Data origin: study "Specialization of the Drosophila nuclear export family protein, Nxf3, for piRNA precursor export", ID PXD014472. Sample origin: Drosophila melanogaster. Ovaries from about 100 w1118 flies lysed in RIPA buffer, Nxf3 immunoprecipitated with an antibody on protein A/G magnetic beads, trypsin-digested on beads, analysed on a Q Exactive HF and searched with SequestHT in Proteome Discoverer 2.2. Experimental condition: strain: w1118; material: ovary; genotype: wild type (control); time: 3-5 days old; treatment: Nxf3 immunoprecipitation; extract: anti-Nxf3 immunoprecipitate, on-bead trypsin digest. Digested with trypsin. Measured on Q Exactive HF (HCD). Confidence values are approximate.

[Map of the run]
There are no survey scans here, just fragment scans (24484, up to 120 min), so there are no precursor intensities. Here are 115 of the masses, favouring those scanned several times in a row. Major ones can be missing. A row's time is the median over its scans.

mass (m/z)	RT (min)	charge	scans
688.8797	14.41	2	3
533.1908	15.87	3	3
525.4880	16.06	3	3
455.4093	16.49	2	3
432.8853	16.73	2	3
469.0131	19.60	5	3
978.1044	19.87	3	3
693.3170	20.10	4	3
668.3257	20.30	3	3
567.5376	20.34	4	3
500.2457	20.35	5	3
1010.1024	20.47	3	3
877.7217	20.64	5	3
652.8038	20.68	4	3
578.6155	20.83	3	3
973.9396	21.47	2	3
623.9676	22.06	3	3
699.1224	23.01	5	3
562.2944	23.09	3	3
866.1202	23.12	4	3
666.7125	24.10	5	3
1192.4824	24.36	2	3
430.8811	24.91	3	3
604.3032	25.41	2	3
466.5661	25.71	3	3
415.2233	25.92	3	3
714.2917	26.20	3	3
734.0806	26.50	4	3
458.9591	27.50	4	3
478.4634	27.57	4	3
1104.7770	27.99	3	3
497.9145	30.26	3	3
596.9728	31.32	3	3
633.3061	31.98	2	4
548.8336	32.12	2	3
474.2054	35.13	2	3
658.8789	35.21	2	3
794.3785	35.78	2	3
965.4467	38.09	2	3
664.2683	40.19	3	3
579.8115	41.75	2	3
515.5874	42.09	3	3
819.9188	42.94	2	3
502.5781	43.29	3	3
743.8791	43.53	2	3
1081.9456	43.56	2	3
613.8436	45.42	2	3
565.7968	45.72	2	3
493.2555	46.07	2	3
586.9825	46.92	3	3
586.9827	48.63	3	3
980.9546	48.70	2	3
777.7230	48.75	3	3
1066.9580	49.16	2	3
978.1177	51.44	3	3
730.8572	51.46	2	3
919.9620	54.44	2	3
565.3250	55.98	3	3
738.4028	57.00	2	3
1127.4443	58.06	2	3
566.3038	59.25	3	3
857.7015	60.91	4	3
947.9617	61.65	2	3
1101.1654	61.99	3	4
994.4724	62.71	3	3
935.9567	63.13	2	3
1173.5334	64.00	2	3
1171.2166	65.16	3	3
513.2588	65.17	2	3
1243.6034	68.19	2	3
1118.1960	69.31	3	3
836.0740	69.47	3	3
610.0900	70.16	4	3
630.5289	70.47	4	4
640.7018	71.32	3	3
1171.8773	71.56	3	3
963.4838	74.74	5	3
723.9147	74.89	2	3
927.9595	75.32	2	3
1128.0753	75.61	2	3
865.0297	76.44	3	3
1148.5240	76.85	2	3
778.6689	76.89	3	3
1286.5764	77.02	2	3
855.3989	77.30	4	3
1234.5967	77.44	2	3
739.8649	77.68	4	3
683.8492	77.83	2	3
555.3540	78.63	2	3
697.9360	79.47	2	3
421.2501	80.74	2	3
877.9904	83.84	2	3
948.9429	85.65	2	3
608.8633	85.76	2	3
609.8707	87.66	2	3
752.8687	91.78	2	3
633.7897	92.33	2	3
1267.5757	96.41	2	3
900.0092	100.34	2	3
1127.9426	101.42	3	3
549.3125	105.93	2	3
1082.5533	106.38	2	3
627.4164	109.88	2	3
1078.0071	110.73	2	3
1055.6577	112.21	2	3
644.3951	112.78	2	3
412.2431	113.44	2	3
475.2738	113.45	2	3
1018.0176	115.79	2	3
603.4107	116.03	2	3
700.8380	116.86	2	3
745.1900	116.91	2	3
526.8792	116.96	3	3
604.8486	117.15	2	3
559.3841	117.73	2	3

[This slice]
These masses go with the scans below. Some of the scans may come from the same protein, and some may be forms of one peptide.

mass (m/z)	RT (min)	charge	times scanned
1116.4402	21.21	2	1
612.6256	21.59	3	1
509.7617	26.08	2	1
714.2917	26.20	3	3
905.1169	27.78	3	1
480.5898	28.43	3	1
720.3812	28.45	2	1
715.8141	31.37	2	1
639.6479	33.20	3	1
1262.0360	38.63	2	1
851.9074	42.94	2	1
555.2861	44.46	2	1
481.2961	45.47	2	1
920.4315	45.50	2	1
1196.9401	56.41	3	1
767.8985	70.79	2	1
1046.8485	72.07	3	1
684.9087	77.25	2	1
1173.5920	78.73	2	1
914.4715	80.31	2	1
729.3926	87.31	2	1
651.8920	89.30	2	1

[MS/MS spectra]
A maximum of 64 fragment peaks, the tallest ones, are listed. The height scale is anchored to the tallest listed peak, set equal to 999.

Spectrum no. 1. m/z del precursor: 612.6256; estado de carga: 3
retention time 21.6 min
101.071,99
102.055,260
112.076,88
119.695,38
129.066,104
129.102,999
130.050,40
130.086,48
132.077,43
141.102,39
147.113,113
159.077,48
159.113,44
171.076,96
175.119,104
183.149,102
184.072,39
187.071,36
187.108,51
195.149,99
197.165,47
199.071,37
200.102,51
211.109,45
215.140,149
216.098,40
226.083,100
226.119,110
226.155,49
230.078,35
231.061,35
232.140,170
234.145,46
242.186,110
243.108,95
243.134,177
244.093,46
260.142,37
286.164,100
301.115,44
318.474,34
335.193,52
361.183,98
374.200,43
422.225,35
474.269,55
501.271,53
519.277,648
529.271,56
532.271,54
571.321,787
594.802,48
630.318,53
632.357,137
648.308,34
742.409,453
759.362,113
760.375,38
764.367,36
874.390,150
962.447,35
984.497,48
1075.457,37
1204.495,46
Match: SVRGETEDSNELPSTSK (99%)
From: LD36501p (CC4, Q9VX35)
Peak annotations:
101.071,99 unassigned
102.055,260 E immonium
112.076,88 unassigned
119.695,38 unassigned
129.066,104 unassigned
129.102,999 y1-H2O
130.050,40 unassigned
130.086,48 y1-NH3
132.077,43 unassigned
141.102,39 unassigned
147.113,113 y1
159.077,48 unassigned
159.113,44 a2
171.076,96 unassigned
175.119,104 unassigned
183.149,102 unassigned
184.072,39 unassigned
187.071,36 unassigned
187.108,51 b2
195.149,99 unassigned
197.165,47 unassigned
199.071,37 unassigned
200.102,51 unassigned
211.109,45 unassigned
215.140,149 unassigned
216.098,40 unassigned
226.083,100 unassigned
226.119,110 unassigned
226.155,49 unassigned
230.078,35 unassigned
231.061,35 unassigned
232.140,170 unassigned
234.145,46 y2
242.186,110 unassigned
243.108,95 unassigned
243.134,177 unassigned
244.093,46 unassigned
260.142,37 y5^2
286.164,100 unassigned
301.115,44 unassigned
318.474,34 unassigned
335.193,52 y3
361.183,98 unassigned
374.200,43 unassigned
422.225,35 y4
474.269,55 unassigned
501.271,53 y5-H2O
519.277,648 y5
529.271,56 b5
532.271,54 unassigned
571.321,787 unassigned
594.802,48 unassigned
630.318,53 b6
632.357,137 y6
648.308,34 unassigned
742.409,453 unassigned
759.362,113 b7
760.375,38 unassigned
764.367,36 unassigned
874.390,150 b8
962.447,35 unassigned
984.497,48 unassigned
1075.457,37 b10
1204.495,46 b11

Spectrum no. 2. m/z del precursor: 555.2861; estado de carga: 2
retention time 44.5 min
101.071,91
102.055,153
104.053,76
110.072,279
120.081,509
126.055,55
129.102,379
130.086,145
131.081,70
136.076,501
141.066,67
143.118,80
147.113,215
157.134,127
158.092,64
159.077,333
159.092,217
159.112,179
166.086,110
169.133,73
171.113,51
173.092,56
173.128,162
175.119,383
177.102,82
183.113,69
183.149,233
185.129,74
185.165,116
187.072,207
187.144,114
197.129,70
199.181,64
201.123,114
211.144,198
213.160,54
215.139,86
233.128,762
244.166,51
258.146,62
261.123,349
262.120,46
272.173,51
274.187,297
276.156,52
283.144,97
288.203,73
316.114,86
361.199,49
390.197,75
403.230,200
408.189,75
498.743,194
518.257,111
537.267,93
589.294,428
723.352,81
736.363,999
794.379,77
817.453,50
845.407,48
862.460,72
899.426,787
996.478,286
Match: IPYFADEVR (99%)
From: Female-specific protein transformer (tra, P11596)
Peak annotations:
101.071,91 unassigned
102.055,153 E immonium
104.053,76 unassigned
110.072,279 unassigned
120.081,509 F immonium
126.055,55 unassigned
129.102,379 unassigned
130.086,145 unassigned
131.081,70 unassigned
136.076,501 Y immonium
141.066,67 unassigned
143.118,80 unassigned
147.113,215 unassigned
157.134,127 unassigned
158.092,64 y1-NH3
159.077,333 int AD-CO
159.092,217 unassigned
159.112,179 unassigned
166.086,110 unassigned
169.133,73 unassigned
171.113,51 unassigned
173.092,56 unassigned
173.128,162 unassigned
175.119,383 y1
177.102,82 unassigned
183.113,69 unassigned
183.149,233 a2
185.129,74 unassigned
185.165,116 unassigned
187.072,207 int AD
187.144,114 unassigned
197.129,70 unassigned
199.181,64 unassigned
201.123,114 unassigned
211.144,198 b2
213.160,54 unassigned
215.139,86 unassigned
233.128,762 int PY-CO
244.166,51 unassigned
258.146,62 unassigned
261.123,349 int PY
262.120,46 unassigned
272.173,51 unassigned
274.187,297 y2
276.156,52 unassigned
283.144,97 unassigned
288.203,73 unassigned
316.114,86 int ADE
361.199,49 unassigned
390.197,75 unassigned
403.230,200 y3
408.189,75 int PYF
498.743,194 y8^2
518.257,111 y4
537.267,93 unassigned
589.294,428 y5
723.352,81 unassigned
736.363,999 y6
794.379,77 unassigned
817.453,50 unassigned
845.407,48 unassigned
862.460,72 unassigned
899.426,787 y7
996.478,286 y8

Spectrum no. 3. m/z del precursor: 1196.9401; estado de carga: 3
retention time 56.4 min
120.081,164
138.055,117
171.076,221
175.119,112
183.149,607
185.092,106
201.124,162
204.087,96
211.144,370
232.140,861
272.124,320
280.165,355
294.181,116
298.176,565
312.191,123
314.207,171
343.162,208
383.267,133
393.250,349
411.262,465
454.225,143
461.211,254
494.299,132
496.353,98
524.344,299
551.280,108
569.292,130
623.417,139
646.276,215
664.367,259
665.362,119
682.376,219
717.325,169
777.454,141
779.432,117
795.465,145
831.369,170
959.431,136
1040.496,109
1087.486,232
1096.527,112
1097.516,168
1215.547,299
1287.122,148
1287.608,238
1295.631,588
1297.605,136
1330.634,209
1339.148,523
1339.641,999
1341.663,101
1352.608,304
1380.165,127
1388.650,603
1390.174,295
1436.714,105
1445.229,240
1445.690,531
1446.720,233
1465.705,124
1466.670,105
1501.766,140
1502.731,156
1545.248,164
Match: STTPISLIVSPTAELTQQQQLHQQQNAGQGGN[Deamidated]GR (98%)
From: Trailer hitch, isoform H (tral, M9PF20)
Peak annotations:
120.081,164 unassigned
138.055,117 unassigned
171.076,221 b2-H2O
175.119,112 y1
183.149,607 int PI-CO
185.092,106 int SP
201.124,162 int IS
204.087,96 unassigned
211.144,370 int PI
232.140,861 y2
272.124,320 b3-H2O
280.165,355 int PIS-H2O
294.181,116 int TPI-H2O
298.176,565 int PIS
312.191,123 int TPI
314.207,171 int ISL
343.162,208 unassigned
383.267,133 unassigned
393.250,349 unassigned
411.262,465 int PISL
454.225,143 unassigned
461.211,254 y5
494.299,132 unassigned
496.353,98 unassigned
524.344,299 int PISLI
551.280,108 unassigned
569.292,130 b6-H2O
623.417,139 int PISLIV
646.276,215 unassigned
664.367,259 unassigned
665.362,119 unassigned
682.376,219 b7-H2O
717.325,169 y8
777.454,141 unassigned
779.432,117 unassigned
795.465,145 b8-H2O
831.369,170 y9
959.431,136 y10
1040.496,109 unassigned
1087.486,232 y11
1096.527,112 y20^2
1097.516,168 unassigned
1215.547,299 y12
1287.122,148 y24-NH3^2
1287.608,238 unassigned
1295.631,588 y24^2
1297.605,136 unassigned
1330.634,209 y25-NH3^2
1339.148,523 y25^2
1339.641,999 y25^2 isotope
1341.663,101 unassigned
1352.608,304 y13
1380.165,127 y26-NH3^2
1388.650,603 y26^2
1390.174,295 unassigned
1436.714,105 y27-NH3^2
1445.229,240 y27^2
1445.690,531 unassigned
1446.720,233 unassigned
1465.705,124 y14
1466.670,105 unassigned
1501.766,140 y28^2
1502.731,156 unassigned
1545.248,164 y29^2

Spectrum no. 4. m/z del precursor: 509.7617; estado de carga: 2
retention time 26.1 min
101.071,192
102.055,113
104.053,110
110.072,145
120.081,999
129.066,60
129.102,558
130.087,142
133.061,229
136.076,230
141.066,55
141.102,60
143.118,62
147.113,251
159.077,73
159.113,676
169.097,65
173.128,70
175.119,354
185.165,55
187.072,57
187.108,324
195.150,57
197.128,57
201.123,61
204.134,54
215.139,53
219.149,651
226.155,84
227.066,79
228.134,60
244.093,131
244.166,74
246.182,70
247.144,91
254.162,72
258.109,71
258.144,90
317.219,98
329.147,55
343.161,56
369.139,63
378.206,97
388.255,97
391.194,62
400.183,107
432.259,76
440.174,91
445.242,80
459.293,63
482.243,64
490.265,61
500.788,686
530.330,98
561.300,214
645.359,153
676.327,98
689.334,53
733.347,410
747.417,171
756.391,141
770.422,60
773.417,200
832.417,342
Match: SVVGDAVSER (99%)
From: Protein HBS1 (HBS1, Q9W074)
Peak annotations:
101.071,192 unassigned
102.055,113 E immonium
104.053,110 unassigned
110.072,145 unassigned
120.081,999 unassigned
129.066,60 unassigned
129.102,558 unassigned
130.087,142 unassigned
133.061,229 unassigned
136.076,230 unassigned
141.066,55 unassigned
141.102,60 unassigned
143.118,62 unassigned
147.113,251 unassigned
159.077,73 unassigned
159.113,676 a2
169.097,65 b2-H2O
173.128,70 unassigned
175.119,354 y1
185.165,55 unassigned
187.072,57 unassigned
187.108,324 b2
195.150,57 unassigned
197.128,57 unassigned
201.123,61 unassigned
204.134,54 unassigned
215.139,53 unassigned
219.149,651 unassigned
226.155,84 unassigned
227.066,79 unassigned
228.134,60 unassigned
244.093,131 int GDA
244.166,74 unassigned
246.182,70 unassigned
247.144,91 unassigned
254.162,72 unassigned
258.109,71 unassigned
258.144,90 int AVS
317.219,98 unassigned
329.147,55 unassigned
343.161,56 int VGDA
369.139,63 unassigned
378.206,97 unassigned
388.255,97 unassigned
391.194,62 y3
400.183,107 unassigned
432.259,76 unassigned
440.174,91 unassigned
445.242,80 unassigned
459.293,63 unassigned
482.243,64 unassigned
490.265,61 y4
500.788,686 unassigned
530.330,98 unassigned
561.300,214 y5
645.359,153 unassigned
676.327,98 y6
689.334,53 unassigned
733.347,410 y7
747.417,171 unassigned
756.391,141 unassigned
770.422,60 unassigned
773.417,200 unassigned
832.417,342 y8

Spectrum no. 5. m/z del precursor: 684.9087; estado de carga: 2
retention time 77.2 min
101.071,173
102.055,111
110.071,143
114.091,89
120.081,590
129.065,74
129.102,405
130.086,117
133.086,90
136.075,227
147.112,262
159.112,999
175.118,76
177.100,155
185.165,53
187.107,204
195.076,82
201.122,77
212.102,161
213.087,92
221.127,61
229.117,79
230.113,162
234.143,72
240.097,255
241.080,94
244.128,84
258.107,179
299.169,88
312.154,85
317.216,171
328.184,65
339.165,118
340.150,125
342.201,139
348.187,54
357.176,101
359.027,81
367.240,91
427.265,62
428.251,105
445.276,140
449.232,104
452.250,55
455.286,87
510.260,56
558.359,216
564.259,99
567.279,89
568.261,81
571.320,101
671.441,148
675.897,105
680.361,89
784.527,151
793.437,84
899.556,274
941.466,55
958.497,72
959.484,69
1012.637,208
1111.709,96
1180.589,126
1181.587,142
Match: QEVLDLLLQGLK (99%)
From: glutamine--fructose-6-phosphate transaminase (isomerizing) (Gfat2, Q9VAW3)
Peak annotations:
101.071,173 a1
102.055,111 E immonium
110.071,143 unassigned
114.091,89 unassigned
120.081,590 unassigned
129.065,74 unassigned
129.102,405 y1-H2O
130.086,117 y1-NH3
133.086,90 unassigned
136.075,227 unassigned
147.112,262 y1
159.112,999 unassigned
175.118,76 unassigned
177.100,155 unassigned
185.165,53 unassigned
187.107,204 unassigned
195.076,82 unassigned
201.122,77 unassigned
212.102,161 unassigned
213.087,92 unassigned
221.127,61 unassigned
229.117,79 unassigned
230.113,162 a2
234.143,72 unassigned
240.097,255 b2-H2O
241.080,94 b2-NH3
244.128,84 unassigned
258.107,179 b2
299.169,88 int LQG
312.154,85 unassigned
317.216,171 y3
328.184,65 int VLD
339.165,118 b3-H2O
340.150,125 b3-NH3
342.201,139 int EVL
348.187,54 unassigned
357.176,101 b3
359.027,81 unassigned
367.240,91 unassigned
427.265,62 y4-H2O
428.251,105 y4-NH3
445.276,140 y4
449.232,104 unassigned
452.250,55 b4-H2O
455.286,87 int LDLL
510.260,56 unassigned
558.359,216 y5
564.259,99 unassigned
567.279,89 b5-H2O
568.261,81 b5-NH3
571.320,101 unassigned
671.441,148 y6
675.897,105 parent-H2O^2
680.361,89 b6-H2O
784.527,151 y7
793.437,84 b7-H2O
899.556,274 y8
941.466,55 unassigned
958.497,72 unassigned
959.484,69 unassigned
1012.637,208 y9
1111.709,96 y10
1180.589,126 unassigned
1181.587,142 unassigned

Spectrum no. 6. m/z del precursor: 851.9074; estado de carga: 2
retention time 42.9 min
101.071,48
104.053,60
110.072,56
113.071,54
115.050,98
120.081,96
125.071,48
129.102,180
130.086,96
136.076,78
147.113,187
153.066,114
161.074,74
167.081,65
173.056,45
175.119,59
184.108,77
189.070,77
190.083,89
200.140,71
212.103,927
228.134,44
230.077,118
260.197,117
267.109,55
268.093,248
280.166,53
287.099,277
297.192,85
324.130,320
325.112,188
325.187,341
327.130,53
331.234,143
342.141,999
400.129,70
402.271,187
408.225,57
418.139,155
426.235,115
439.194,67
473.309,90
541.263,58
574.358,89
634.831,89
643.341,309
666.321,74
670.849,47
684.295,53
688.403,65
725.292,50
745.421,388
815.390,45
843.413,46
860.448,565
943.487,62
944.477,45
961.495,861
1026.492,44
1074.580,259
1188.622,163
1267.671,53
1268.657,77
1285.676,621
Match: GGN[Deamidated]GMPNITN[Deamidated]GNTAAALK (98%)
From: Trailer hitch, isoform H (tral, M9PF20)
Peak annotations:
101.071,48 unassigned
104.053,60 M immonium
110.072,56 unassigned
113.071,54 unassigned
115.050,98 b2
120.081,96 unassigned
125.071,48 unassigned
129.102,180 y1-H2O
130.086,96 y1-NH3
136.076,78 unassigned
147.113,187 y1
153.066,114 unassigned
161.074,74 int GM-CO
167.081,65 unassigned
173.056,45 int GN[Deamidated]
175.119,59 unassigned
184.108,77 int PN-CO
189.070,77 int GM
190.083,89 unassigned
200.140,71 int NI-CO
212.103,927 int PN
228.134,44 int NI
230.077,118 b3
260.197,117 y2
267.109,55 unassigned
268.093,248 unassigned
280.166,53 unassigned
287.099,277 b4
297.192,85 unassigned
324.130,320 unassigned
325.112,188 unassigned
325.187,341 int PNI
327.130,53 unassigned
331.234,143 y3
342.141,999 unassigned
400.129,70 b5-H2O
402.271,187 y4
408.225,57 unassigned
418.139,155 b5
426.235,115 int PNIT
439.194,67 unassigned
473.309,90 y5
541.263,58 int PNITN[Deamidated]
574.358,89 y6
634.831,89 y13-NH3^2
643.341,309 y13^2
666.321,74 unassigned
670.849,47 unassigned
684.295,53 unassigned
688.403,65 y7
725.292,50 b8-NH3
745.421,388 y8
815.390,45 unassigned
843.413,46 y9-NH3
860.448,565 y9
943.487,62 y10-H2O
944.477,45 y10-NH3
961.495,861 y10
1026.492,44 unassigned
1074.580,259 y11
1188.622,163 y12
1267.671,53 y13-H2O
1268.657,77 y13-NH3
1285.676,621 y13

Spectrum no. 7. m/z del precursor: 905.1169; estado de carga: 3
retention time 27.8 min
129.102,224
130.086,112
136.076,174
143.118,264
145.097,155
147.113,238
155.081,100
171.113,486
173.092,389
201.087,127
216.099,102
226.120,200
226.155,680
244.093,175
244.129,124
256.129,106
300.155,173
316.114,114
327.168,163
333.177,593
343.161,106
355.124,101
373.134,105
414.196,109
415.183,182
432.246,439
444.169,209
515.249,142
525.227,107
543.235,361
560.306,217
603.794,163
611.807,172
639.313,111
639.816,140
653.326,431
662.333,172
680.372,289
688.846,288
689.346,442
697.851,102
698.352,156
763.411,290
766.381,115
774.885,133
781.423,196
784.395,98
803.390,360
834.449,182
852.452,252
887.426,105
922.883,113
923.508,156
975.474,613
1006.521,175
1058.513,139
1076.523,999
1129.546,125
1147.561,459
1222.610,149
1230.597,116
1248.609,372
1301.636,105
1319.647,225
Match: VAEDGAPKPATNATAATATATNEQVGEK (99%)
From: Trailer hitch, isoform H (tral, M9PF20)
Peak annotations:
129.102,224 y1-H2O
130.086,112 y1-NH3
136.076,174 unassigned
143.118,264 a2
145.097,155 int AT-CO
147.113,238 y1
155.081,100 int AT-H2O
171.113,486 b2
173.092,389 int AT
201.087,127 int AE
216.099,102 int TN
226.120,200 int GAP
226.155,680 int PK
244.093,175 int NE
244.129,124 int ATA
256.129,106 unassigned
300.155,173 b3
316.114,114 int AED
327.168,163 unassigned
333.177,593 y3
343.161,106 unassigned
355.124,101 unassigned
373.134,105 int AEDG
414.196,109 int EQVG
415.183,182 b4
432.246,439 y4
444.169,209 unassigned
515.249,142 unassigned
525.227,107 b6-H2O
543.235,361 unassigned
560.306,217 y5
603.794,163 unassigned
611.807,172 b13^2
639.313,111 unassigned
639.816,140 unassigned
653.326,431 b14-H2O^2
662.333,172 b14^2
680.372,289 unassigned
688.846,288 b15-H2O^2
689.346,442 y6
697.851,102 b15^2
698.352,156 b15^2 isotope
763.411,290 unassigned
766.381,115 unassigned
774.885,133 b17-H2O^2
781.423,196 unassigned
784.395,98 unassigned
803.390,360 y7
834.449,182 unassigned
852.452,252 unassigned
887.426,105 unassigned
922.883,113 unassigned
923.508,156 unassigned
975.474,613 y9
1006.521,175 unassigned
1058.513,139 y10-H2O
1076.523,999 y10
1129.546,125 y11-H2O
1147.561,459 y11
1222.610,149 b13
1230.597,116 y12-H2O
1248.609,372 y12
1301.636,105 y13-H2O
1319.647,225 y13

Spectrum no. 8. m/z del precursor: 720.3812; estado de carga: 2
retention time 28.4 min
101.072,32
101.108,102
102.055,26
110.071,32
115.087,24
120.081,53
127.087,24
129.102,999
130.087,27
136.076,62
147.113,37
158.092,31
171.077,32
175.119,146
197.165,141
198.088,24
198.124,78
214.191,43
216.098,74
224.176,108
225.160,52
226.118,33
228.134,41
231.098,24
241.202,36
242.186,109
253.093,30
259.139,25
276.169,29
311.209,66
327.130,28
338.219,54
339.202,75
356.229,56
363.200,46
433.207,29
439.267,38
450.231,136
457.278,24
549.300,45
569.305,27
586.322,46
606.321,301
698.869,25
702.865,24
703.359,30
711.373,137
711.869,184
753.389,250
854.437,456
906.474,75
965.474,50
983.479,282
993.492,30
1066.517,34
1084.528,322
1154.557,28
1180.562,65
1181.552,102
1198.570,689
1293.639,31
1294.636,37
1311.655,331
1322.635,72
Match: KLNTETFGVSSTR (99%)
From: Trailer hitch, isoform H (tral, M9PF20)
Peak annotations:
101.072,32 unassigned
101.108,102 a1
102.055,26 E immonium
110.071,32 unassigned
115.087,24 unassigned
120.081,53 F immonium
127.087,24 unassigned
129.102,999 unassigned
130.087,27 unassigned
136.076,62 unassigned
147.113,37 unassigned
158.092,31 y1-NH3
171.077,32 unassigned
175.119,146 y1
197.165,141 unassigned
198.088,24 int NT-H2O
198.124,78 unassigned
214.191,43 a2
216.098,74 int NT
224.176,108 b2-H2O
225.160,52 b2-NH3
226.118,33 unassigned
228.134,41 int LN
231.098,24 int TE
241.202,36 unassigned
242.186,109 b2
253.093,30 unassigned
259.139,25 y2-NH3
276.169,29 y2
311.209,66 unassigned
327.130,28 unassigned
338.219,54 b3-H2O
339.202,75 b3-NH3
356.229,56 b3
363.200,46 y3
433.207,29 y4-NH3
439.267,38 b4-H2O
450.231,136 y4
457.278,24 b4
549.300,45 y5
569.305,27 unassigned
586.322,46 b5
606.321,301 y6
698.869,25 unassigned
702.865,24 unassigned
703.359,30 unassigned
711.373,137 parent-H2O^2
711.869,184 parent-NH3^2
753.389,250 y7
854.437,456 y8
906.474,75 unassigned
965.474,50 y9-H2O
983.479,282 y9
993.492,30 unassigned
1066.517,34 y10-H2O
1084.528,322 y10
1154.557,28 unassigned
1180.562,65 y11-H2O
1181.552,102 y11-NH3
1198.570,689 y11
1293.639,31 y12-H2O
1294.636,37 y12-NH3
1311.655,331 y12
1322.635,72 unassigned

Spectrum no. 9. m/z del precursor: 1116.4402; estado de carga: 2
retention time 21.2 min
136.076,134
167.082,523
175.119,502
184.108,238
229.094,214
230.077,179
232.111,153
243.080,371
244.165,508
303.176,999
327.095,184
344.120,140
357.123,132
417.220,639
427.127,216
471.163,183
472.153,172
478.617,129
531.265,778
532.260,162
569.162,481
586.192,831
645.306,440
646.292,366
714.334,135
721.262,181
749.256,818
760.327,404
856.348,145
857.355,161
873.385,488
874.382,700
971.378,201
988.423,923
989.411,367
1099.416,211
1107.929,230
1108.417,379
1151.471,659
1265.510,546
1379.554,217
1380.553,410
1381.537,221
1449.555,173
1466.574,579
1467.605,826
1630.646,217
Match: QMDNNYSNNYNNN[Deamidated]NNNQR (50%); QMDNNYSNNYNNNN[Deamidated]NNQR (30%); QMDNNYSNNYNNNNN[Deamidated]NQR (10%); QMDNNYSNNYN[Deamidated]NNNNNQR (5%)
Too few site-determining ions to place the modification firmly.
From: Trailer hitch, isoform H (tral, M9PF20)
Peak annotations, assuming the first:
136.076,134 Y immonium
167.082,523 unassigned
175.119,502 y1
184.108,238 unassigned
229.094,214 int NN
230.077,179 int DN
232.111,153 a2
243.080,371 b2-NH3
244.165,508 unassigned
303.176,999 y2
327.095,184 unassigned
344.120,140 int DNN
357.123,132 b3-H2O
417.220,639 y3
427.127,216 unassigned
471.163,183 b4-H2O
472.153,172 b4-NH3
478.617,129 unassigned
531.265,778 y4
532.260,162 unassigned
569.162,481 unassigned
586.192,831 b5-NH3
645.306,440 y5
646.292,366 unassigned
714.334,135 unassigned
721.262,181 unassigned
749.256,818 b6-NH3
760.327,404 y6
856.348,145 unassigned
857.355,161 y7-NH3
873.385,488 unassigned
874.382,700 y7
971.378,201 y8-NH3
988.423,923 y8
989.411,367 unassigned
1099.416,211 unassigned
1107.929,230 parent-NH3^2
1108.417,379 unassigned
1151.471,659 y9
1265.510,546 y10
1379.554,217 y11
1380.553,410 unassigned
1381.537,221 unassigned
1449.555,173 y12-NH3
1466.574,579 y12
1467.605,826 unassigned
1630.646,217 unassigned

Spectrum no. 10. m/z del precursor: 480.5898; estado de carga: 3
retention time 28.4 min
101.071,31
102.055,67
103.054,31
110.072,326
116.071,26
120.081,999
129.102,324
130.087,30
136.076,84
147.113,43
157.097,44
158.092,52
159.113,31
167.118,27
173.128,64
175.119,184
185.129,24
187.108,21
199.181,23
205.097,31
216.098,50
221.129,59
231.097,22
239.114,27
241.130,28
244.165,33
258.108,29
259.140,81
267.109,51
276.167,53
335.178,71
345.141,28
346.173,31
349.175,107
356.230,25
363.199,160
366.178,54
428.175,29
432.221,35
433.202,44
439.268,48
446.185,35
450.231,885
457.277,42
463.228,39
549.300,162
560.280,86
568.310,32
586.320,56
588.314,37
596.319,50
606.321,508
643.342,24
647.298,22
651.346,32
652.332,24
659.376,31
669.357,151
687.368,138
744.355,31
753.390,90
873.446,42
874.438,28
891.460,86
The same neutral mass as scan 8, at another charge and at about the same time. Recurring here: that scan's b5, y1, y2, y3, y4, y5, y6 and y7.
Match: KLNTETFGVSSTR (99%)
From: Trailer hitch, isoform H (tral, M9PF20)
Peak annotations:
101.071,31 unassigned
102.055,67 E immonium
103.054,31 unassigned
110.072,326 unassigned
116.071,26 unassigned
120.081,999 F immonium
129.102,324 int GV-CO
130.087,30 unassigned
136.076,84 unassigned
147.113,43 unassigned
157.097,44 int GV
158.092,52 y1-NH3
159.113,31 int VS-CO
167.118,27 unassigned
173.128,64 unassigned
175.119,184 y1
185.129,24 unassigned
187.108,21 int VS
199.181,23 unassigned
205.097,31 int FG
216.098,50 int NT
221.129,59 unassigned
231.097,22 int TE
239.114,27 unassigned
241.130,28 unassigned
244.165,33 unassigned
258.108,29 unassigned
259.140,81 y2-NH3
267.109,51 unassigned
276.167,53 y2
335.178,71 unassigned
345.141,28 int NTE
346.173,31 y3-NH3
349.175,107 unassigned
356.230,25 b3
363.199,160 y3
366.178,54 unassigned
428.175,29 unassigned
432.221,35 y4-H2O
433.202,44 y4-NH3
439.268,48 b4-H2O
446.185,35 unassigned
450.231,885 y4
457.277,42 b4
463.228,39 unassigned
549.300,162 y5
560.280,86 unassigned
568.310,32 b5-H2O
586.320,56 b5
588.314,37 y6-H2O
596.319,50 unassigned
606.321,508 y6
643.342,24 unassigned
647.298,22 unassigned
651.346,32 unassigned
652.332,24 unassigned
659.376,31 a6
669.357,151 b6-H2O
687.368,138 b6
744.355,31 unassigned
753.390,90 y7
873.446,42 b8-H2O
874.438,28 b8-NH3
891.460,86 b8

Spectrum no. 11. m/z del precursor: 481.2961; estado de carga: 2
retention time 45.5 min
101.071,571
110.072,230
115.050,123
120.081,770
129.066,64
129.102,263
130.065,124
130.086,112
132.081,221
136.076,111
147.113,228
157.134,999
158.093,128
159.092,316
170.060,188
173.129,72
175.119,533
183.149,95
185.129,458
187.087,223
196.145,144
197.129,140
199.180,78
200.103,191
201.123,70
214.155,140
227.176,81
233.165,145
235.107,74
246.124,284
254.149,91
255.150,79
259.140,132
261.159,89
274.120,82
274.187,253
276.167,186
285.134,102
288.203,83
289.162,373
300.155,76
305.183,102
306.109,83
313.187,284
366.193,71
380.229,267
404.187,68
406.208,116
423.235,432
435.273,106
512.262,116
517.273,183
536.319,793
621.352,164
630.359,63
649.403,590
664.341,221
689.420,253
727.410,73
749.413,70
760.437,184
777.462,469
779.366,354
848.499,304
Match: LAQILFTR (99%)
From: Carbonyl reductase, isoform A (Ppdh, Q7K0F7)
Peak annotations:
101.071,571 Q immonium
110.072,230 unassigned
115.050,123 unassigned
120.081,770 F immonium
129.066,64 unassigned
129.102,263 unassigned
130.065,124 unassigned
130.086,112 unassigned
132.081,221 unassigned
136.076,111 unassigned
147.113,228 unassigned
157.134,999 a2
158.093,128 y1-NH3
159.092,316 unassigned
170.060,188 unassigned
173.129,72 unassigned
175.119,533 y1
183.149,95 unassigned
185.129,458 b2
187.087,223 unassigned
196.145,144 unassigned
197.129,140 unassigned
199.180,78 int IL-CO
200.103,191 int AQ
201.123,70 unassigned
214.155,140 unassigned
227.176,81 int IL
233.165,145 int LF-CO
235.107,74 unassigned
246.124,284 unassigned
254.149,91 unassigned
255.150,79 unassigned
259.140,132 y2-NH3
261.159,89 int LF
274.120,82 unassigned
274.187,253 unassigned
276.167,186 y2
285.134,102 unassigned
288.203,83 unassigned
289.162,373 unassigned
300.155,76 unassigned
305.183,102 unassigned
306.109,83 unassigned
313.187,284 b3
366.193,71 unassigned
380.229,267 y6-H2O^2
404.187,68 unassigned
406.208,116 y3-NH3
423.235,432 y3
435.273,106 unassigned
512.262,116 unassigned
517.273,183 unassigned
536.319,793 y4
621.352,164 unassigned
630.359,63 unassigned
649.403,590 y5
664.341,221 unassigned
689.420,253 unassigned
727.410,73 unassigned
749.413,70 unassigned
760.437,184 y6-NH3
777.462,469 y6
779.366,354 unassigned
848.499,304 y7

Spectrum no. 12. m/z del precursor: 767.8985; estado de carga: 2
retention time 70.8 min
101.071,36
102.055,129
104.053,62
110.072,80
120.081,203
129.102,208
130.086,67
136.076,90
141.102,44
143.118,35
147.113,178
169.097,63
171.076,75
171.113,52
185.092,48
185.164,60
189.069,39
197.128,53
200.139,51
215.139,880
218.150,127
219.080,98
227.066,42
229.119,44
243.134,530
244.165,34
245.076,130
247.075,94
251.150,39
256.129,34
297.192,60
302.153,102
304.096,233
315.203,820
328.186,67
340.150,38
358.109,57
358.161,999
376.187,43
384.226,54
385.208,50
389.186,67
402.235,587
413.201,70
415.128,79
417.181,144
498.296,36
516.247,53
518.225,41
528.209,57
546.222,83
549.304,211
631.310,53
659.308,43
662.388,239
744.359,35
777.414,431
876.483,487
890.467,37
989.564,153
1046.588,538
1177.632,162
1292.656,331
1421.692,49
Match: none found

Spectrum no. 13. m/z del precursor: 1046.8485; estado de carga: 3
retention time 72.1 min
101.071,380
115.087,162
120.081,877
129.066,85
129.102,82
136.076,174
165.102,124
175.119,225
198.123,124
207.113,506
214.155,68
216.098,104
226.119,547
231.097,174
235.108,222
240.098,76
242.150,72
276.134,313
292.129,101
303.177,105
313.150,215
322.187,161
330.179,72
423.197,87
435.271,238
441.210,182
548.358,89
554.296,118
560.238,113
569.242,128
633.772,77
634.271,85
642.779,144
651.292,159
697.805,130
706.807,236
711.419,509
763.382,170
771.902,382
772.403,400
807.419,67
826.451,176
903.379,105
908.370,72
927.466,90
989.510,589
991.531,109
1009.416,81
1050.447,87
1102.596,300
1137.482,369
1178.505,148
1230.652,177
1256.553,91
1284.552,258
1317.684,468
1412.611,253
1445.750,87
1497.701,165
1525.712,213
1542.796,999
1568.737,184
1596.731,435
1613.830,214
Match: SFGTEDRDTQFQIAPQSQIYDYILFR (99%)
From: Trailer hitch, isoform H (tral, M9PF20)
Peak annotations:
101.071,380 Q immonium
115.087,162 unassigned
120.081,877 F immonium
129.066,85 unassigned
129.102,82 unassigned
136.076,174 Y immonium
165.102,124 unassigned
175.119,225 y1
198.123,124 int PQ-CO
207.113,506 a2
214.155,68 int QI-CO
216.098,104 int QS
226.119,547 int PQ
231.097,174 int TE
235.108,222 b2
240.098,76 unassigned
242.150,72 int QI
276.134,313 int QF
292.129,101 b3
303.177,105 unassigned
313.150,215 int PQS
322.187,161 y2
330.179,72 unassigned
423.197,87 unassigned
435.271,238 y3
441.210,182 int PQSQ
548.358,89 y4
554.296,118 int PQSQI
560.238,113 b10-H2O^2
569.242,128 b10^2
633.772,77 b11-H2O^2
634.271,85 b11-NH3^2
642.779,144 b11^2
651.292,159 unassigned
697.805,130 b12-H2O^2
706.807,236 b12^2
711.419,509 y5
763.382,170 y12-NH3^2
771.902,382 y12^2
772.403,400 y12^2 isotope
807.419,67 y13^2
826.451,176 y6
903.379,105 unassigned
908.370,72 b8
927.466,90 unassigned
989.510,589 y7
991.531,109 unassigned
1009.416,81 b9
1050.447,87 unassigned
1102.596,300 y8
1137.482,369 b10
1178.505,148 unassigned
1230.652,177 y9
1256.553,91 a11
1284.552,258 b11
1317.684,468 y10
1412.611,253 b12
1445.750,87 y11
1497.701,165 unassigned
1525.712,213 unassigned
1542.796,999 y12
1568.737,184 a14
1596.731,435 b14
1613.830,214 y13

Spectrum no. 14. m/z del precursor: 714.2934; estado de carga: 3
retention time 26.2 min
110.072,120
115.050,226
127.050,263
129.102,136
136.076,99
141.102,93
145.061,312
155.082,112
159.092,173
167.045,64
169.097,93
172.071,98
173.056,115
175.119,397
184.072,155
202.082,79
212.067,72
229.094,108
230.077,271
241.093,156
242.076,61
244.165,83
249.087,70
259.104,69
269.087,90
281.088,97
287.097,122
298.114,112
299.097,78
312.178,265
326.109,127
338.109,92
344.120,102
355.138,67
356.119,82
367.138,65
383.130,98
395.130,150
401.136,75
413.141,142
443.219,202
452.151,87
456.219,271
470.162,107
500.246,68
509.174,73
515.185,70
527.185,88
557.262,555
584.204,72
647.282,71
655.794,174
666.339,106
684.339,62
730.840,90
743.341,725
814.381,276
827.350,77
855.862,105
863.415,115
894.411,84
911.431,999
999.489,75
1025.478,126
Match: GGN[Deamidated]GGSGGGGGN[Deamidated]GGGNNPAWNMHR (95%)
From: Trailer hitch, isoform H (tral, M9PF20)
Peak annotations:
110.072,120 H immonium
115.050,226 b2
127.050,263 int GS-H2O
129.102,136 unassigned
136.076,99 unassigned
141.102,93 int PA-CO
145.061,312 int GS
155.082,112 unassigned
159.092,173 W immonium
167.045,64 unassigned
169.097,93 int PA
172.071,98 int GN
173.056,115 int GN[Deamidated]
175.119,397 y1
184.072,155 unassigned
202.082,79 a3
212.067,72 b3-H2O
229.094,108 int NN
230.077,271 b3
241.093,156 unassigned
242.076,61 unassigned
244.165,83 unassigned
249.087,70 unassigned
259.104,69 a4
269.087,90 b4-H2O
281.088,97 unassigned
287.097,122 b4
298.114,112 unassigned
299.097,78 unassigned
312.178,265 y2
326.109,127 b5-H2O
338.109,92 unassigned
344.120,102 b5
355.138,67 unassigned
356.119,82 unassigned
367.138,65 unassigned
383.130,98 unassigned
395.130,150 unassigned
401.136,75 unassigned
413.141,142 b6-H2O
443.219,202 y3
452.151,87 unassigned
456.219,271 y7^2
470.162,107 b7-H2O
500.246,68 unassigned
509.174,73 unassigned
515.185,70 unassigned
527.185,88 b8-H2O
557.262,555 y4
584.204,72 b9-H2O
647.282,71 y12-NH3^2
655.794,174 y12^2
666.339,106 unassigned
684.339,62 unassigned
730.840,90 unassigned
743.341,725 y5
814.381,276 y6
827.350,77 y17^2
855.862,105 y18^2
863.415,115 unassigned
894.411,84 y7-NH3
911.431,999 y7
999.489,75 unassigned
1025.478,126 y8

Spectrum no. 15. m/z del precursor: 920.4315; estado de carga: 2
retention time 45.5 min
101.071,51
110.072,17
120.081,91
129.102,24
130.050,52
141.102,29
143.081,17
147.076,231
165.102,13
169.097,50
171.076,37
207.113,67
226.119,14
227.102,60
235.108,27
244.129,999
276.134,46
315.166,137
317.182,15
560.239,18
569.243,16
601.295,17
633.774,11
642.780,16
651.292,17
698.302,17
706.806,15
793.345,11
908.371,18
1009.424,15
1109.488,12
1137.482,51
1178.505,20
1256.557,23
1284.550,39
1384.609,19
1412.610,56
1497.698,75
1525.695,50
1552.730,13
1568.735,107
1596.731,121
Relative to scan 13, the neutral mass is about 1298.68 Da lighter. The peaks in common include scan 13's b9, b10, b10^2, b11, b11^2, b12, b12^2 and b14. Moved by the same mass: scan 13's y11 to 147.076 (y1 here).
Match: SFGTEDRDTQFQIAPQ (99%)
From: Trailer hitch, isoform H (tral, M9PF20)
Peak annotations:
101.071,51 Q immonium
110.072,17 unassigned
120.081,91 F immonium
129.102,24 unassigned
130.050,52 y1-NH3
141.102,29 int AP-CO
143.081,17 unassigned
147.076,231 y1
165.102,13 unassigned
169.097,50 int AP
171.076,37 unassigned
207.113,67 a2
226.119,14 y2-H2O
227.102,60 y2-NH3
235.108,27 b2
244.129,999 y2
276.134,46 int QF
315.166,137 y3
317.182,15 unassigned
560.239,18 b10-H2O^2
569.243,16 b10^2
601.295,17 unassigned
633.774,11 b11-H2O^2
642.780,16 b11^2
651.292,17 unassigned
698.302,17 unassigned
706.806,15 b12^2
793.345,11 b7
908.371,18 b8
1009.424,15 b9
1109.488,12 a10
1137.482,51 b10
1178.505,20 unassigned
1256.557,23 a11
1284.550,39 b11
1384.609,19 a12
1412.610,56 b12
1497.698,75 a13
1525.695,50 b13
1552.730,13 unassigned
1568.735,107 a14
1596.731,121 b14

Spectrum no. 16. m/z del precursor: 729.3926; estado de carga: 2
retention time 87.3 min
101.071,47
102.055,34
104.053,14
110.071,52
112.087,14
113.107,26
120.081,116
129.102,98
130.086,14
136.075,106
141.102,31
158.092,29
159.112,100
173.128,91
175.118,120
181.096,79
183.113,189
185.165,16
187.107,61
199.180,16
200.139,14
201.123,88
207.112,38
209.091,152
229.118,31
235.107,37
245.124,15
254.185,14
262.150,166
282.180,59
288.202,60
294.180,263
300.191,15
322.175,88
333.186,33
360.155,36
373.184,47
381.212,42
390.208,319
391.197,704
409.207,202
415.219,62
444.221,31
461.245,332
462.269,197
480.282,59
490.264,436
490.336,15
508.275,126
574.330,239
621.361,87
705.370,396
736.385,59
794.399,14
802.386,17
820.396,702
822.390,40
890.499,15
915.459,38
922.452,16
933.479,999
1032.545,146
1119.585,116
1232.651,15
Match: QPISVLDMLAGASR (99%)
From: Trailer hitch, isoform H (tral, M9PF20)
Peak annotations:
101.071,47 a1
102.055,34 unassigned
104.053,14 M immonium
110.071,52 unassigned
112.087,14 R-NH3 immonium
113.107,26 unassigned
120.081,116 unassigned
129.102,98 unassigned
130.086,14 unassigned
136.075,106 unassigned
141.102,31 unassigned
158.092,29 y1-NH3
159.112,100 int SV-CO
173.128,91 int IS-CO
175.118,120 y1
181.096,79 unassigned
183.113,189 int IS-H2O
185.165,16 unassigned
187.107,61 int SV
199.180,16 unassigned
200.139,14 unassigned
201.123,88 int IS
207.112,38 unassigned
209.091,152 b2-NH3
229.118,31 int LD
235.107,37 unassigned
245.124,15 y2-NH3
254.185,14 unassigned
262.150,166 y2
282.180,59 int ISV-H2O
288.202,60 unassigned
294.180,263 unassigned
300.191,15 int ISV
322.175,88 b3-NH3
333.186,33 y3
360.155,36 int LDM
373.184,47 y4-NH3
381.212,42 unassigned
390.208,319 y4
391.197,704 unassigned
409.207,202 b4-NH3
415.219,62 int SVLD
444.221,31 y5-NH3
461.245,332 y5
462.269,197 unassigned
480.282,59 unassigned
490.264,436 unassigned
490.336,15 unassigned
508.275,126 b5-NH3
574.330,239 y6
621.361,87 b6-NH3
705.370,396 y7
736.385,59 b7-NH3
794.399,14 unassigned
802.386,17 y8-H2O
820.396,702 y8
822.390,40 unassigned
890.499,15 unassigned
915.459,38 unassigned
922.452,16 unassigned
933.479,999 y9
1032.545,146 y10
1119.585,116 y11
1232.651,15 unassigned

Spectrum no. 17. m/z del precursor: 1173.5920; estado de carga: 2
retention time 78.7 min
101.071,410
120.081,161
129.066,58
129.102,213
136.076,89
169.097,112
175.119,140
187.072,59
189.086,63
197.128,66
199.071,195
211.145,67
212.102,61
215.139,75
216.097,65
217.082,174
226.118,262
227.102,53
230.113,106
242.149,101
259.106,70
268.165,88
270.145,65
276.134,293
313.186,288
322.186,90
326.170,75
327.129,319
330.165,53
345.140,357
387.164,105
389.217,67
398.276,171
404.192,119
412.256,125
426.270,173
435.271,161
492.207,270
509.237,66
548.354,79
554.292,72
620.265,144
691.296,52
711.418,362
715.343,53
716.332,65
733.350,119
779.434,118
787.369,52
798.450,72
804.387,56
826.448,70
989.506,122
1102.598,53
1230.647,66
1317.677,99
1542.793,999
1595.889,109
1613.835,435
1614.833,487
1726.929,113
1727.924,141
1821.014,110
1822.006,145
Against scan 13, this peptide measures about 792.35 Da lighter. Recurring here: scan 13's y5, y6, y7, y8, y9, y10, y12 and y13. Moved by the same mass: scan 13's b11 to 492.207 (b4 here), b12 to 620.265 (b5 here), b14 to 804.387 (b7 here).
Match: DTQFQIAPQSQIYDYILFR (99%)
From: Trailer hitch, isoform H (tral, M9PF20)
Peak annotations:
101.071,410 Q immonium
120.081,161 F immonium
129.066,58 unassigned
129.102,213 unassigned
136.076,89 Y immonium
169.097,112 int AP
175.119,140 y1
187.072,59 unassigned
189.086,63 a2
197.128,66 unassigned
199.071,195 b2-H2O
211.145,67 unassigned
212.102,61 int TQ-H2O
215.139,75 unassigned
216.097,65 int QS
217.082,174 b2
226.118,262 int PQ
227.102,53 unassigned
230.113,106 int TQ
242.149,101 int QI
259.106,70 unassigned
268.165,88 unassigned
270.145,65 unassigned
276.134,293 int QF
313.186,288 int QIA
322.186,90 y2
326.170,75 unassigned
327.129,319 b3-H2O
330.165,53 unassigned
345.140,357 b3
387.164,105 unassigned
389.217,67 int FQI
398.276,171 unassigned
404.192,119 int QFQ
412.256,125 unassigned
426.270,173 unassigned
435.271,161 y3
492.207,270 b4
509.237,66 unassigned
548.354,79 y4
554.292,72 int PQSQI
620.265,144 b5
691.296,52 unassigned
711.418,362 y5
715.343,53 b6-H2O
716.332,65 b6-NH3
733.350,119 b6
779.434,118 unassigned
787.369,52 b7-NH3
798.450,72 unassigned
804.387,56 b7
826.448,70 y6
989.506,122 y7
1102.598,53 y8
1230.647,66 y9
1317.677,99 y10
1542.793,999 y12
1595.889,109 unassigned
1613.835,435 y13
1614.833,487 y13 isotope
1726.929,113 y14
1727.924,141 y14 isotope
1821.014,110 unassigned
1822.006,145 unassigned

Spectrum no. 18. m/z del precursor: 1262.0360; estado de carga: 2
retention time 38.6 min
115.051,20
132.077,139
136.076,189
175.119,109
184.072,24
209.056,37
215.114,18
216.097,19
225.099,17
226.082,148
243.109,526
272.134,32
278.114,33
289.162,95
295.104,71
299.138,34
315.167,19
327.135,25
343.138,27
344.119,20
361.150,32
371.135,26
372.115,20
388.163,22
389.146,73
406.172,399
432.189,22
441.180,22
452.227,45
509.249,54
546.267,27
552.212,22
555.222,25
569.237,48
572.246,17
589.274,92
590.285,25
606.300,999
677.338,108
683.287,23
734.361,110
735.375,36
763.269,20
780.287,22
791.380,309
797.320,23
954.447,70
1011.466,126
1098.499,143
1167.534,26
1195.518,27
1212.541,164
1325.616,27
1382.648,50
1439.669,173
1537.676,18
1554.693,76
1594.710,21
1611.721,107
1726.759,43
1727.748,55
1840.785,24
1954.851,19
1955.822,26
Match: NQYYNNN[Deamidated]GN[Deamidated]GGINSGYGGAPGYNR (99%)
From: Trailer hitch, isoform H (tral, M9PF20)
Peak annotations:
115.051,20 int GG
132.077,139 unassigned
136.076,189 Y immonium
175.119,109 y1
184.072,24 unassigned
209.056,37 unassigned
215.114,18 a2
216.097,19 unassigned
225.099,17 b2-H2O
226.082,148 b2-NH3
243.109,526 b2
272.134,32 y2-NH3
278.114,33 int YN
289.162,95 y2
295.104,71 unassigned
299.138,34 int YY-CO
315.167,19 int INS
327.135,25 int YY
343.138,27 unassigned
344.119,20 int NNN[Deamidated]
361.150,32 unassigned
371.135,26 unassigned
372.115,20 unassigned
388.163,22 b3-H2O
389.146,73 b3-NH3
406.172,399 b3
432.189,22 int PGYN
441.180,22 int YYN
452.227,45 y3
509.249,54 y4
546.267,27 unassigned
552.212,22 b4-NH3
555.222,25 int YYNN
569.237,48 b4
572.246,17 unassigned
589.274,92 y5-NH3
590.285,25 unassigned
606.300,999 y5
677.338,108 y6
683.287,23 b5
734.361,110 y7
735.375,36 unassigned
763.269,20 unassigned
780.287,22 b6-NH3
791.380,309 y8
797.320,23 b6
954.447,70 y9
1011.466,126 y10
1098.499,143 y11
1167.534,26 unassigned
1195.518,27 y12-NH3
1212.541,164 y12
1325.616,27 y13
1382.648,50 y14
1439.669,173 y15
1537.676,18 y16-NH3
1554.693,76 y16
1594.710,21 unassigned
1611.721,107 y17
1726.759,43 y18
1727.748,55 y18 isotope
1840.785,24 y19
1954.851,19 y20
1955.822,26 unassigned

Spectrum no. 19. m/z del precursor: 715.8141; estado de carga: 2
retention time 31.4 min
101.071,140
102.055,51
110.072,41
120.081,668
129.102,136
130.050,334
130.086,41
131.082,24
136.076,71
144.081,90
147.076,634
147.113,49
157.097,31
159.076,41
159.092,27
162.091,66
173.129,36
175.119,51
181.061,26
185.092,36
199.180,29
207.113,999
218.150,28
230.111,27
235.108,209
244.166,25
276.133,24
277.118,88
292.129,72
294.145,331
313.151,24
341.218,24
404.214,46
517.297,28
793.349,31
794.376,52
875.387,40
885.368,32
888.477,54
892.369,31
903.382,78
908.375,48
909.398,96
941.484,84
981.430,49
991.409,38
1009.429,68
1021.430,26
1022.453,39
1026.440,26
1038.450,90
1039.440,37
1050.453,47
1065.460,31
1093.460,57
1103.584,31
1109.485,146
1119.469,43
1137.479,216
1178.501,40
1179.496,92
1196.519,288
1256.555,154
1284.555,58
Compared with scan 15, the neutral mass is about 409.23 Da lighter. The peaks in common include that scan's b2, b7, b8, b9, b10, b11 and y1.
Match: SFGTEDRDTQFQ (99%)
From: Trailer hitch, isoform H (tral, M9PF20)
Peak annotations:
101.071,140 Q immonium
102.055,51 E immonium
110.072,41 unassigned
120.081,668 F immonium
129.102,136 unassigned
130.050,334 y1-NH3
130.086,41 unassigned
131.082,24 int GT-CO
136.076,71 unassigned
144.081,90 unassigned
147.076,634 y1
147.113,49 unassigned
157.097,31 unassigned
159.076,41 int GT
159.092,27 unassigned
162.091,66 unassigned
173.129,36 unassigned
175.119,51 unassigned
181.061,26 unassigned
185.092,36 unassigned
199.180,29 unassigned
207.113,999 a2
218.150,28 unassigned
230.111,27 unassigned
235.108,209 b2
244.166,25 unassigned
276.133,24 y2-H2O
277.118,88 y2-NH3
292.129,72 b3
294.145,331 y2
313.151,24 unassigned
341.218,24 unassigned
404.214,46 unassigned
517.297,28 unassigned
793.349,31 b7
794.376,52 y6
875.387,40 unassigned
885.368,32 unassigned
888.477,54 unassigned
892.369,31 unassigned
903.382,78 unassigned
908.375,48 b8
909.398,96 y7
941.484,84 unassigned
981.430,49 a9
991.409,38 b9-H2O
1009.429,68 b9
1021.430,26 y8-NH3
1022.453,39 unassigned
1026.440,26 unassigned
1038.450,90 y8
1039.440,37 unassigned
1050.453,47 unassigned
1065.460,31 unassigned
1093.460,57 unassigned
1103.584,31 unassigned
1109.485,146 a10
1119.469,43 b10-H2O
1137.479,216 b10
1178.501,40 y10-H2O
1179.496,92 y10-NH3
1196.519,288 y10
1256.555,154 a11
1284.555,58 b11

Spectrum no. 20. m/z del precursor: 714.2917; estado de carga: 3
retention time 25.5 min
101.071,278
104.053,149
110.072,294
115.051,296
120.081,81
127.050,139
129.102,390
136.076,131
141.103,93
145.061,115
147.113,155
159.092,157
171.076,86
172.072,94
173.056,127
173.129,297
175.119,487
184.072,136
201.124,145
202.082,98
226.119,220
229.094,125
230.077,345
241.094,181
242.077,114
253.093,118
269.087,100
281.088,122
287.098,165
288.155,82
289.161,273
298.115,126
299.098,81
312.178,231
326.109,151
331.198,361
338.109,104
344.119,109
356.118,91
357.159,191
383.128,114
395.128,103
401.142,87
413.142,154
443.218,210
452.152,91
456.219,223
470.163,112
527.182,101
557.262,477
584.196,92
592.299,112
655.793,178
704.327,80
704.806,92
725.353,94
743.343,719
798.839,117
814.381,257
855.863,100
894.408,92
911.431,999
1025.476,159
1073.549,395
Same precursor as scan 14. Shared peaks include that scan's y4, y5, y6, y7, y7^2, y8, y12^2 and y18^2.
Match: GGN[Deamidated]GGSGGGGGN[Deamidated]GGGNNPAWNMHR (95%)
From: Trailer hitch, isoform H (tral, M9PF20)
Peak annotations:
101.071,278 unassigned
104.053,149 M immonium
110.072,294 H immonium
115.051,296 b2
120.081,81 unassigned
127.050,139 int GS-H2O
129.102,390 unassigned
136.076,131 unassigned
141.103,93 unassigned
145.061,115 int GS
147.113,155 unassigned
159.092,157 W immonium
171.076,86 unassigned
172.072,94 int GN
173.056,127 int GN[Deamidated]
173.129,297 unassigned
175.119,487 y1
184.072,136 unassigned
201.124,145 unassigned
202.082,98 a3
226.119,220 unassigned
229.094,125 int NN
230.077,345 b3
241.094,181 unassigned
242.077,114 unassigned
253.093,118 unassigned
269.087,100 b4-H2O
281.088,122 unassigned
287.098,165 b4
288.155,82 unassigned
289.161,273 unassigned
298.115,126 unassigned
299.098,81 unassigned
312.178,231 y2
326.109,151 b5-H2O
331.198,361 unassigned
338.109,104 unassigned
344.119,109 b5
356.118,91 unassigned
357.159,191 unassigned
383.128,114 unassigned
395.128,103 unassigned
401.142,87 unassigned
413.142,154 b6-H2O
443.218,210 y3
452.152,91 unassigned
456.219,223 y7^2
470.163,112 b7-H2O
527.182,101 b8-H2O
557.262,477 y4
584.196,92 unassigned
592.299,112 unassigned
655.793,178 y12^2
704.327,80 unassigned
704.806,92 unassigned
725.353,94 unassigned
743.343,719 y5
798.839,117 y16^2
814.381,257 y6
855.863,100 y18^2
894.408,92 y7-NH3
911.431,999 y7
1025.476,159 y8
1073.549,395 unassigned

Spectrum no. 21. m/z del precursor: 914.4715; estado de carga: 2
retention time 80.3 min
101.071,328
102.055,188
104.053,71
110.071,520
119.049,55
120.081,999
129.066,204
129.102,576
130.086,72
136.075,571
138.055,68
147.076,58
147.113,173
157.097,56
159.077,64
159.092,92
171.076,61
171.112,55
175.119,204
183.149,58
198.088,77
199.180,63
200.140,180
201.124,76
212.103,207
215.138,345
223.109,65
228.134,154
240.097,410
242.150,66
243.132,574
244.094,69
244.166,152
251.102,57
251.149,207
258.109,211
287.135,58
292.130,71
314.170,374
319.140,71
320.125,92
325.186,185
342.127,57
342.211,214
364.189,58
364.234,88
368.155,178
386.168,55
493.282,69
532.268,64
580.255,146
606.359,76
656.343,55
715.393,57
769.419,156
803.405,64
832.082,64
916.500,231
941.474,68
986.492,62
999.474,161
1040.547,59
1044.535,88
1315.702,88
Match: unassigned

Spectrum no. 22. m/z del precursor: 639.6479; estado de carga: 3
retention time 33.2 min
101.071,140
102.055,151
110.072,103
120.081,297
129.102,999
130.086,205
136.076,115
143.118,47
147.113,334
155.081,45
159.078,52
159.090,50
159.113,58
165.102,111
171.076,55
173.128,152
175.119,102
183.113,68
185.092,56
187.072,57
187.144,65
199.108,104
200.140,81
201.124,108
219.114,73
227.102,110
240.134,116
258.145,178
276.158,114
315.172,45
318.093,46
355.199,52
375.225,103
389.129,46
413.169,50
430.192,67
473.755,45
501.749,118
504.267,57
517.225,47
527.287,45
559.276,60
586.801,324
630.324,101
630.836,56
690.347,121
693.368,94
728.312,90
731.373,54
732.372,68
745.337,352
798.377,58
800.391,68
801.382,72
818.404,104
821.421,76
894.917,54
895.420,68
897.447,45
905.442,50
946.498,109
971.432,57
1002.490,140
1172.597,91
Match: KADDSIDPEKQWEVEK (99%)
From: LD36501p (CC4, Q9VX35)
Peak annotations:
101.071,140 Q immonium
102.055,151 E immonium
110.072,103 unassigned
120.081,297 unassigned
129.102,999 y1-H2O
130.086,205 y1-NH3
136.076,115 unassigned
143.118,47 unassigned
147.113,334 y1
155.081,45 unassigned
159.078,52 int AD-CO
159.090,50 W immonium
159.113,58 unassigned
165.102,111 unassigned
171.076,55 unassigned
173.128,152 int SI-CO
175.119,102 unassigned
183.113,68 b2-NH3
185.092,56 unassigned
187.072,57 int AD
187.144,65 unassigned
199.108,104 int PE-CO
200.140,81 b2
201.124,108 int SI
219.114,73 unassigned
227.102,110 int PE
240.134,116 unassigned
258.145,178 y2-H2O
276.158,114 y2
315.172,45 unassigned
318.093,46 int DDS
355.199,52 int PEK
375.225,103 y3
389.129,46 int ADDS
413.169,50 b4-NH3
430.192,67 b4
473.755,45 y7^2
501.749,118 unassigned
504.267,57 y4
517.225,47 b5
527.287,45 unassigned
559.276,60 unassigned
586.801,324 y9^2
630.324,101 unassigned
630.836,56 unassigned
690.347,121 y5
693.368,94 unassigned
728.312,90 b7-NH3
731.373,54 unassigned
732.372,68 unassigned
745.337,352 b7
798.377,58 int PEKQWE
800.391,68 y6-H2O
801.382,72 y6-NH3
818.404,104 y6
821.421,76 unassigned
894.917,54 y15^2
895.420,68 y15^2 isotope
897.447,45 unassigned
905.442,50 unassigned
946.498,109 y7
971.432,57 b9
1002.490,140 unassigned
1172.597,91 y9

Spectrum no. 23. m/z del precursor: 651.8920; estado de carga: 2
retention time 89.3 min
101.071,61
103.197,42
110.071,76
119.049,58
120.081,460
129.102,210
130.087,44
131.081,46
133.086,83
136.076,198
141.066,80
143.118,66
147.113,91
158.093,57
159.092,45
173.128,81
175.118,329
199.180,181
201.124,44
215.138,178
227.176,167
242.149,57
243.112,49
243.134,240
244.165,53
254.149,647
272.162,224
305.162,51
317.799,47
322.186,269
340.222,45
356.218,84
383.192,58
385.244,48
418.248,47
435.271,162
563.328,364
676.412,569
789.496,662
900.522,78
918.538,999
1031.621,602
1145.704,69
Match: GTILELLQLFR (99%)
From: Prolyl 3-hydroxylase sudestada1 (sud1, Q9I7H9)
Peak annotations:
101.071,61 Q immonium
103.197,42 unassigned
110.071,76 unassigned
119.049,58 unassigned
120.081,460 F immonium
129.102,210 unassigned
130.087,44 unassigned
131.081,46 a2
133.086,83 unassigned
136.076,198 unassigned
141.066,80 b2-H2O
143.118,66 unassigned
147.113,91 unassigned
158.093,57 y1-NH3
159.092,45 unassigned
173.128,81 unassigned
175.118,329 y1
199.180,181 int IL-CO
201.124,44 unassigned
215.138,178 int TI
227.176,167 int IL
242.149,57 int LQ
243.112,49 unassigned
243.134,240 int LE
244.165,53 a3
254.149,647 b3-H2O
272.162,224 b3
305.162,51 y2-NH3
317.799,47 unassigned
322.186,269 y2
340.222,45 unassigned
356.218,84 int ILE
383.192,58 unassigned
385.244,48 b4
418.248,47 y3-NH3
435.271,162 y3
563.328,364 y4
676.412,569 y5
789.496,662 y6
900.522,78 y7-H2O
918.538,999 y7
1031.621,602 y8
1145.704,69 unassigned

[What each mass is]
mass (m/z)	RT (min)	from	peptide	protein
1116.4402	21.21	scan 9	QMDNNYSNNYNNN[Deamidated]NNNQR (site uncertain)	tral
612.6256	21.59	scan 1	SVRGETEDSNELPSTSK	CC4
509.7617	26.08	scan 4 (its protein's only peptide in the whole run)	SVVGDAVSER	HBS1 (rests on one peptide)
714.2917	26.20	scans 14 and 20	GGN[Deamidated]GGSGGGGGN[Deamidated]GGGNNPAWNMHR	tral
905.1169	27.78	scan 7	VAEDGAPKPATNATAATATATNEQVGEK	tral
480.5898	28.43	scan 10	KLNTETFGVSSTR	tral
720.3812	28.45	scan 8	KLNTETFGVSSTR	tral
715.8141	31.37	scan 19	SFGTEDRDTQFQ	tral
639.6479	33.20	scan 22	KADDSIDPEKQWEVEK	CC4
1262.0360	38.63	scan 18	NQYYNNN[Deamidated]GN[Deamidated]GGINSGYGGAPGYNR	tral
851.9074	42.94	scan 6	GGN[Deamidated]GMPNITN[Deamidated]GNTAAALK	tral
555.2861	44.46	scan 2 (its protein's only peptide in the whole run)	IPYFADEVR	tra (rests on one peptide)
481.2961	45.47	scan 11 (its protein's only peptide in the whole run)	LAQILFTR	Ppdh (rests on one peptide)
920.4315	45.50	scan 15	SFGTEDRDTQFQIAPQ	tral
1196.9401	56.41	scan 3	STTPISLIVSPTAELTQQQQLHQQQNAGQGGN[Deamidated]GR	tral
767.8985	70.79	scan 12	unknown	-
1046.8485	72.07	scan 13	SFGTEDRDTQFQIAPQSQIYDYILFR	tral
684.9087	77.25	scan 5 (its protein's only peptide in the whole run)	QEVLDLLLQGLK	Gfat2 (rests on one peptide)
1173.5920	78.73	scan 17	DTQFQIAPQSQIYDYILFR	tral
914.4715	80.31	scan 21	unknown	-
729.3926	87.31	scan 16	QPISVLDMLAGASR	tral
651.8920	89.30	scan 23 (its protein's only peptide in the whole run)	GTILELLQLFR	sud1 (rests on one peptide)

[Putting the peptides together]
- Scans 1 and 22: 2 peptides of LD36501p (CC4, Q9VX35). These scans cover residues 129-145 and 222-237 of its 336 residues.
- Scans 3, 6, 7, 8, 9, 10, 13, 14, 15, 16, 17, 18, 19 and 20: 12 peptides of Trailer hitch, isoform H (tral, M9PF20). These scans cover residues 43-68, 206-253, 308-325, 339-362, 432-459, 527-539, 548-571 and 597-614 of its 657 residues.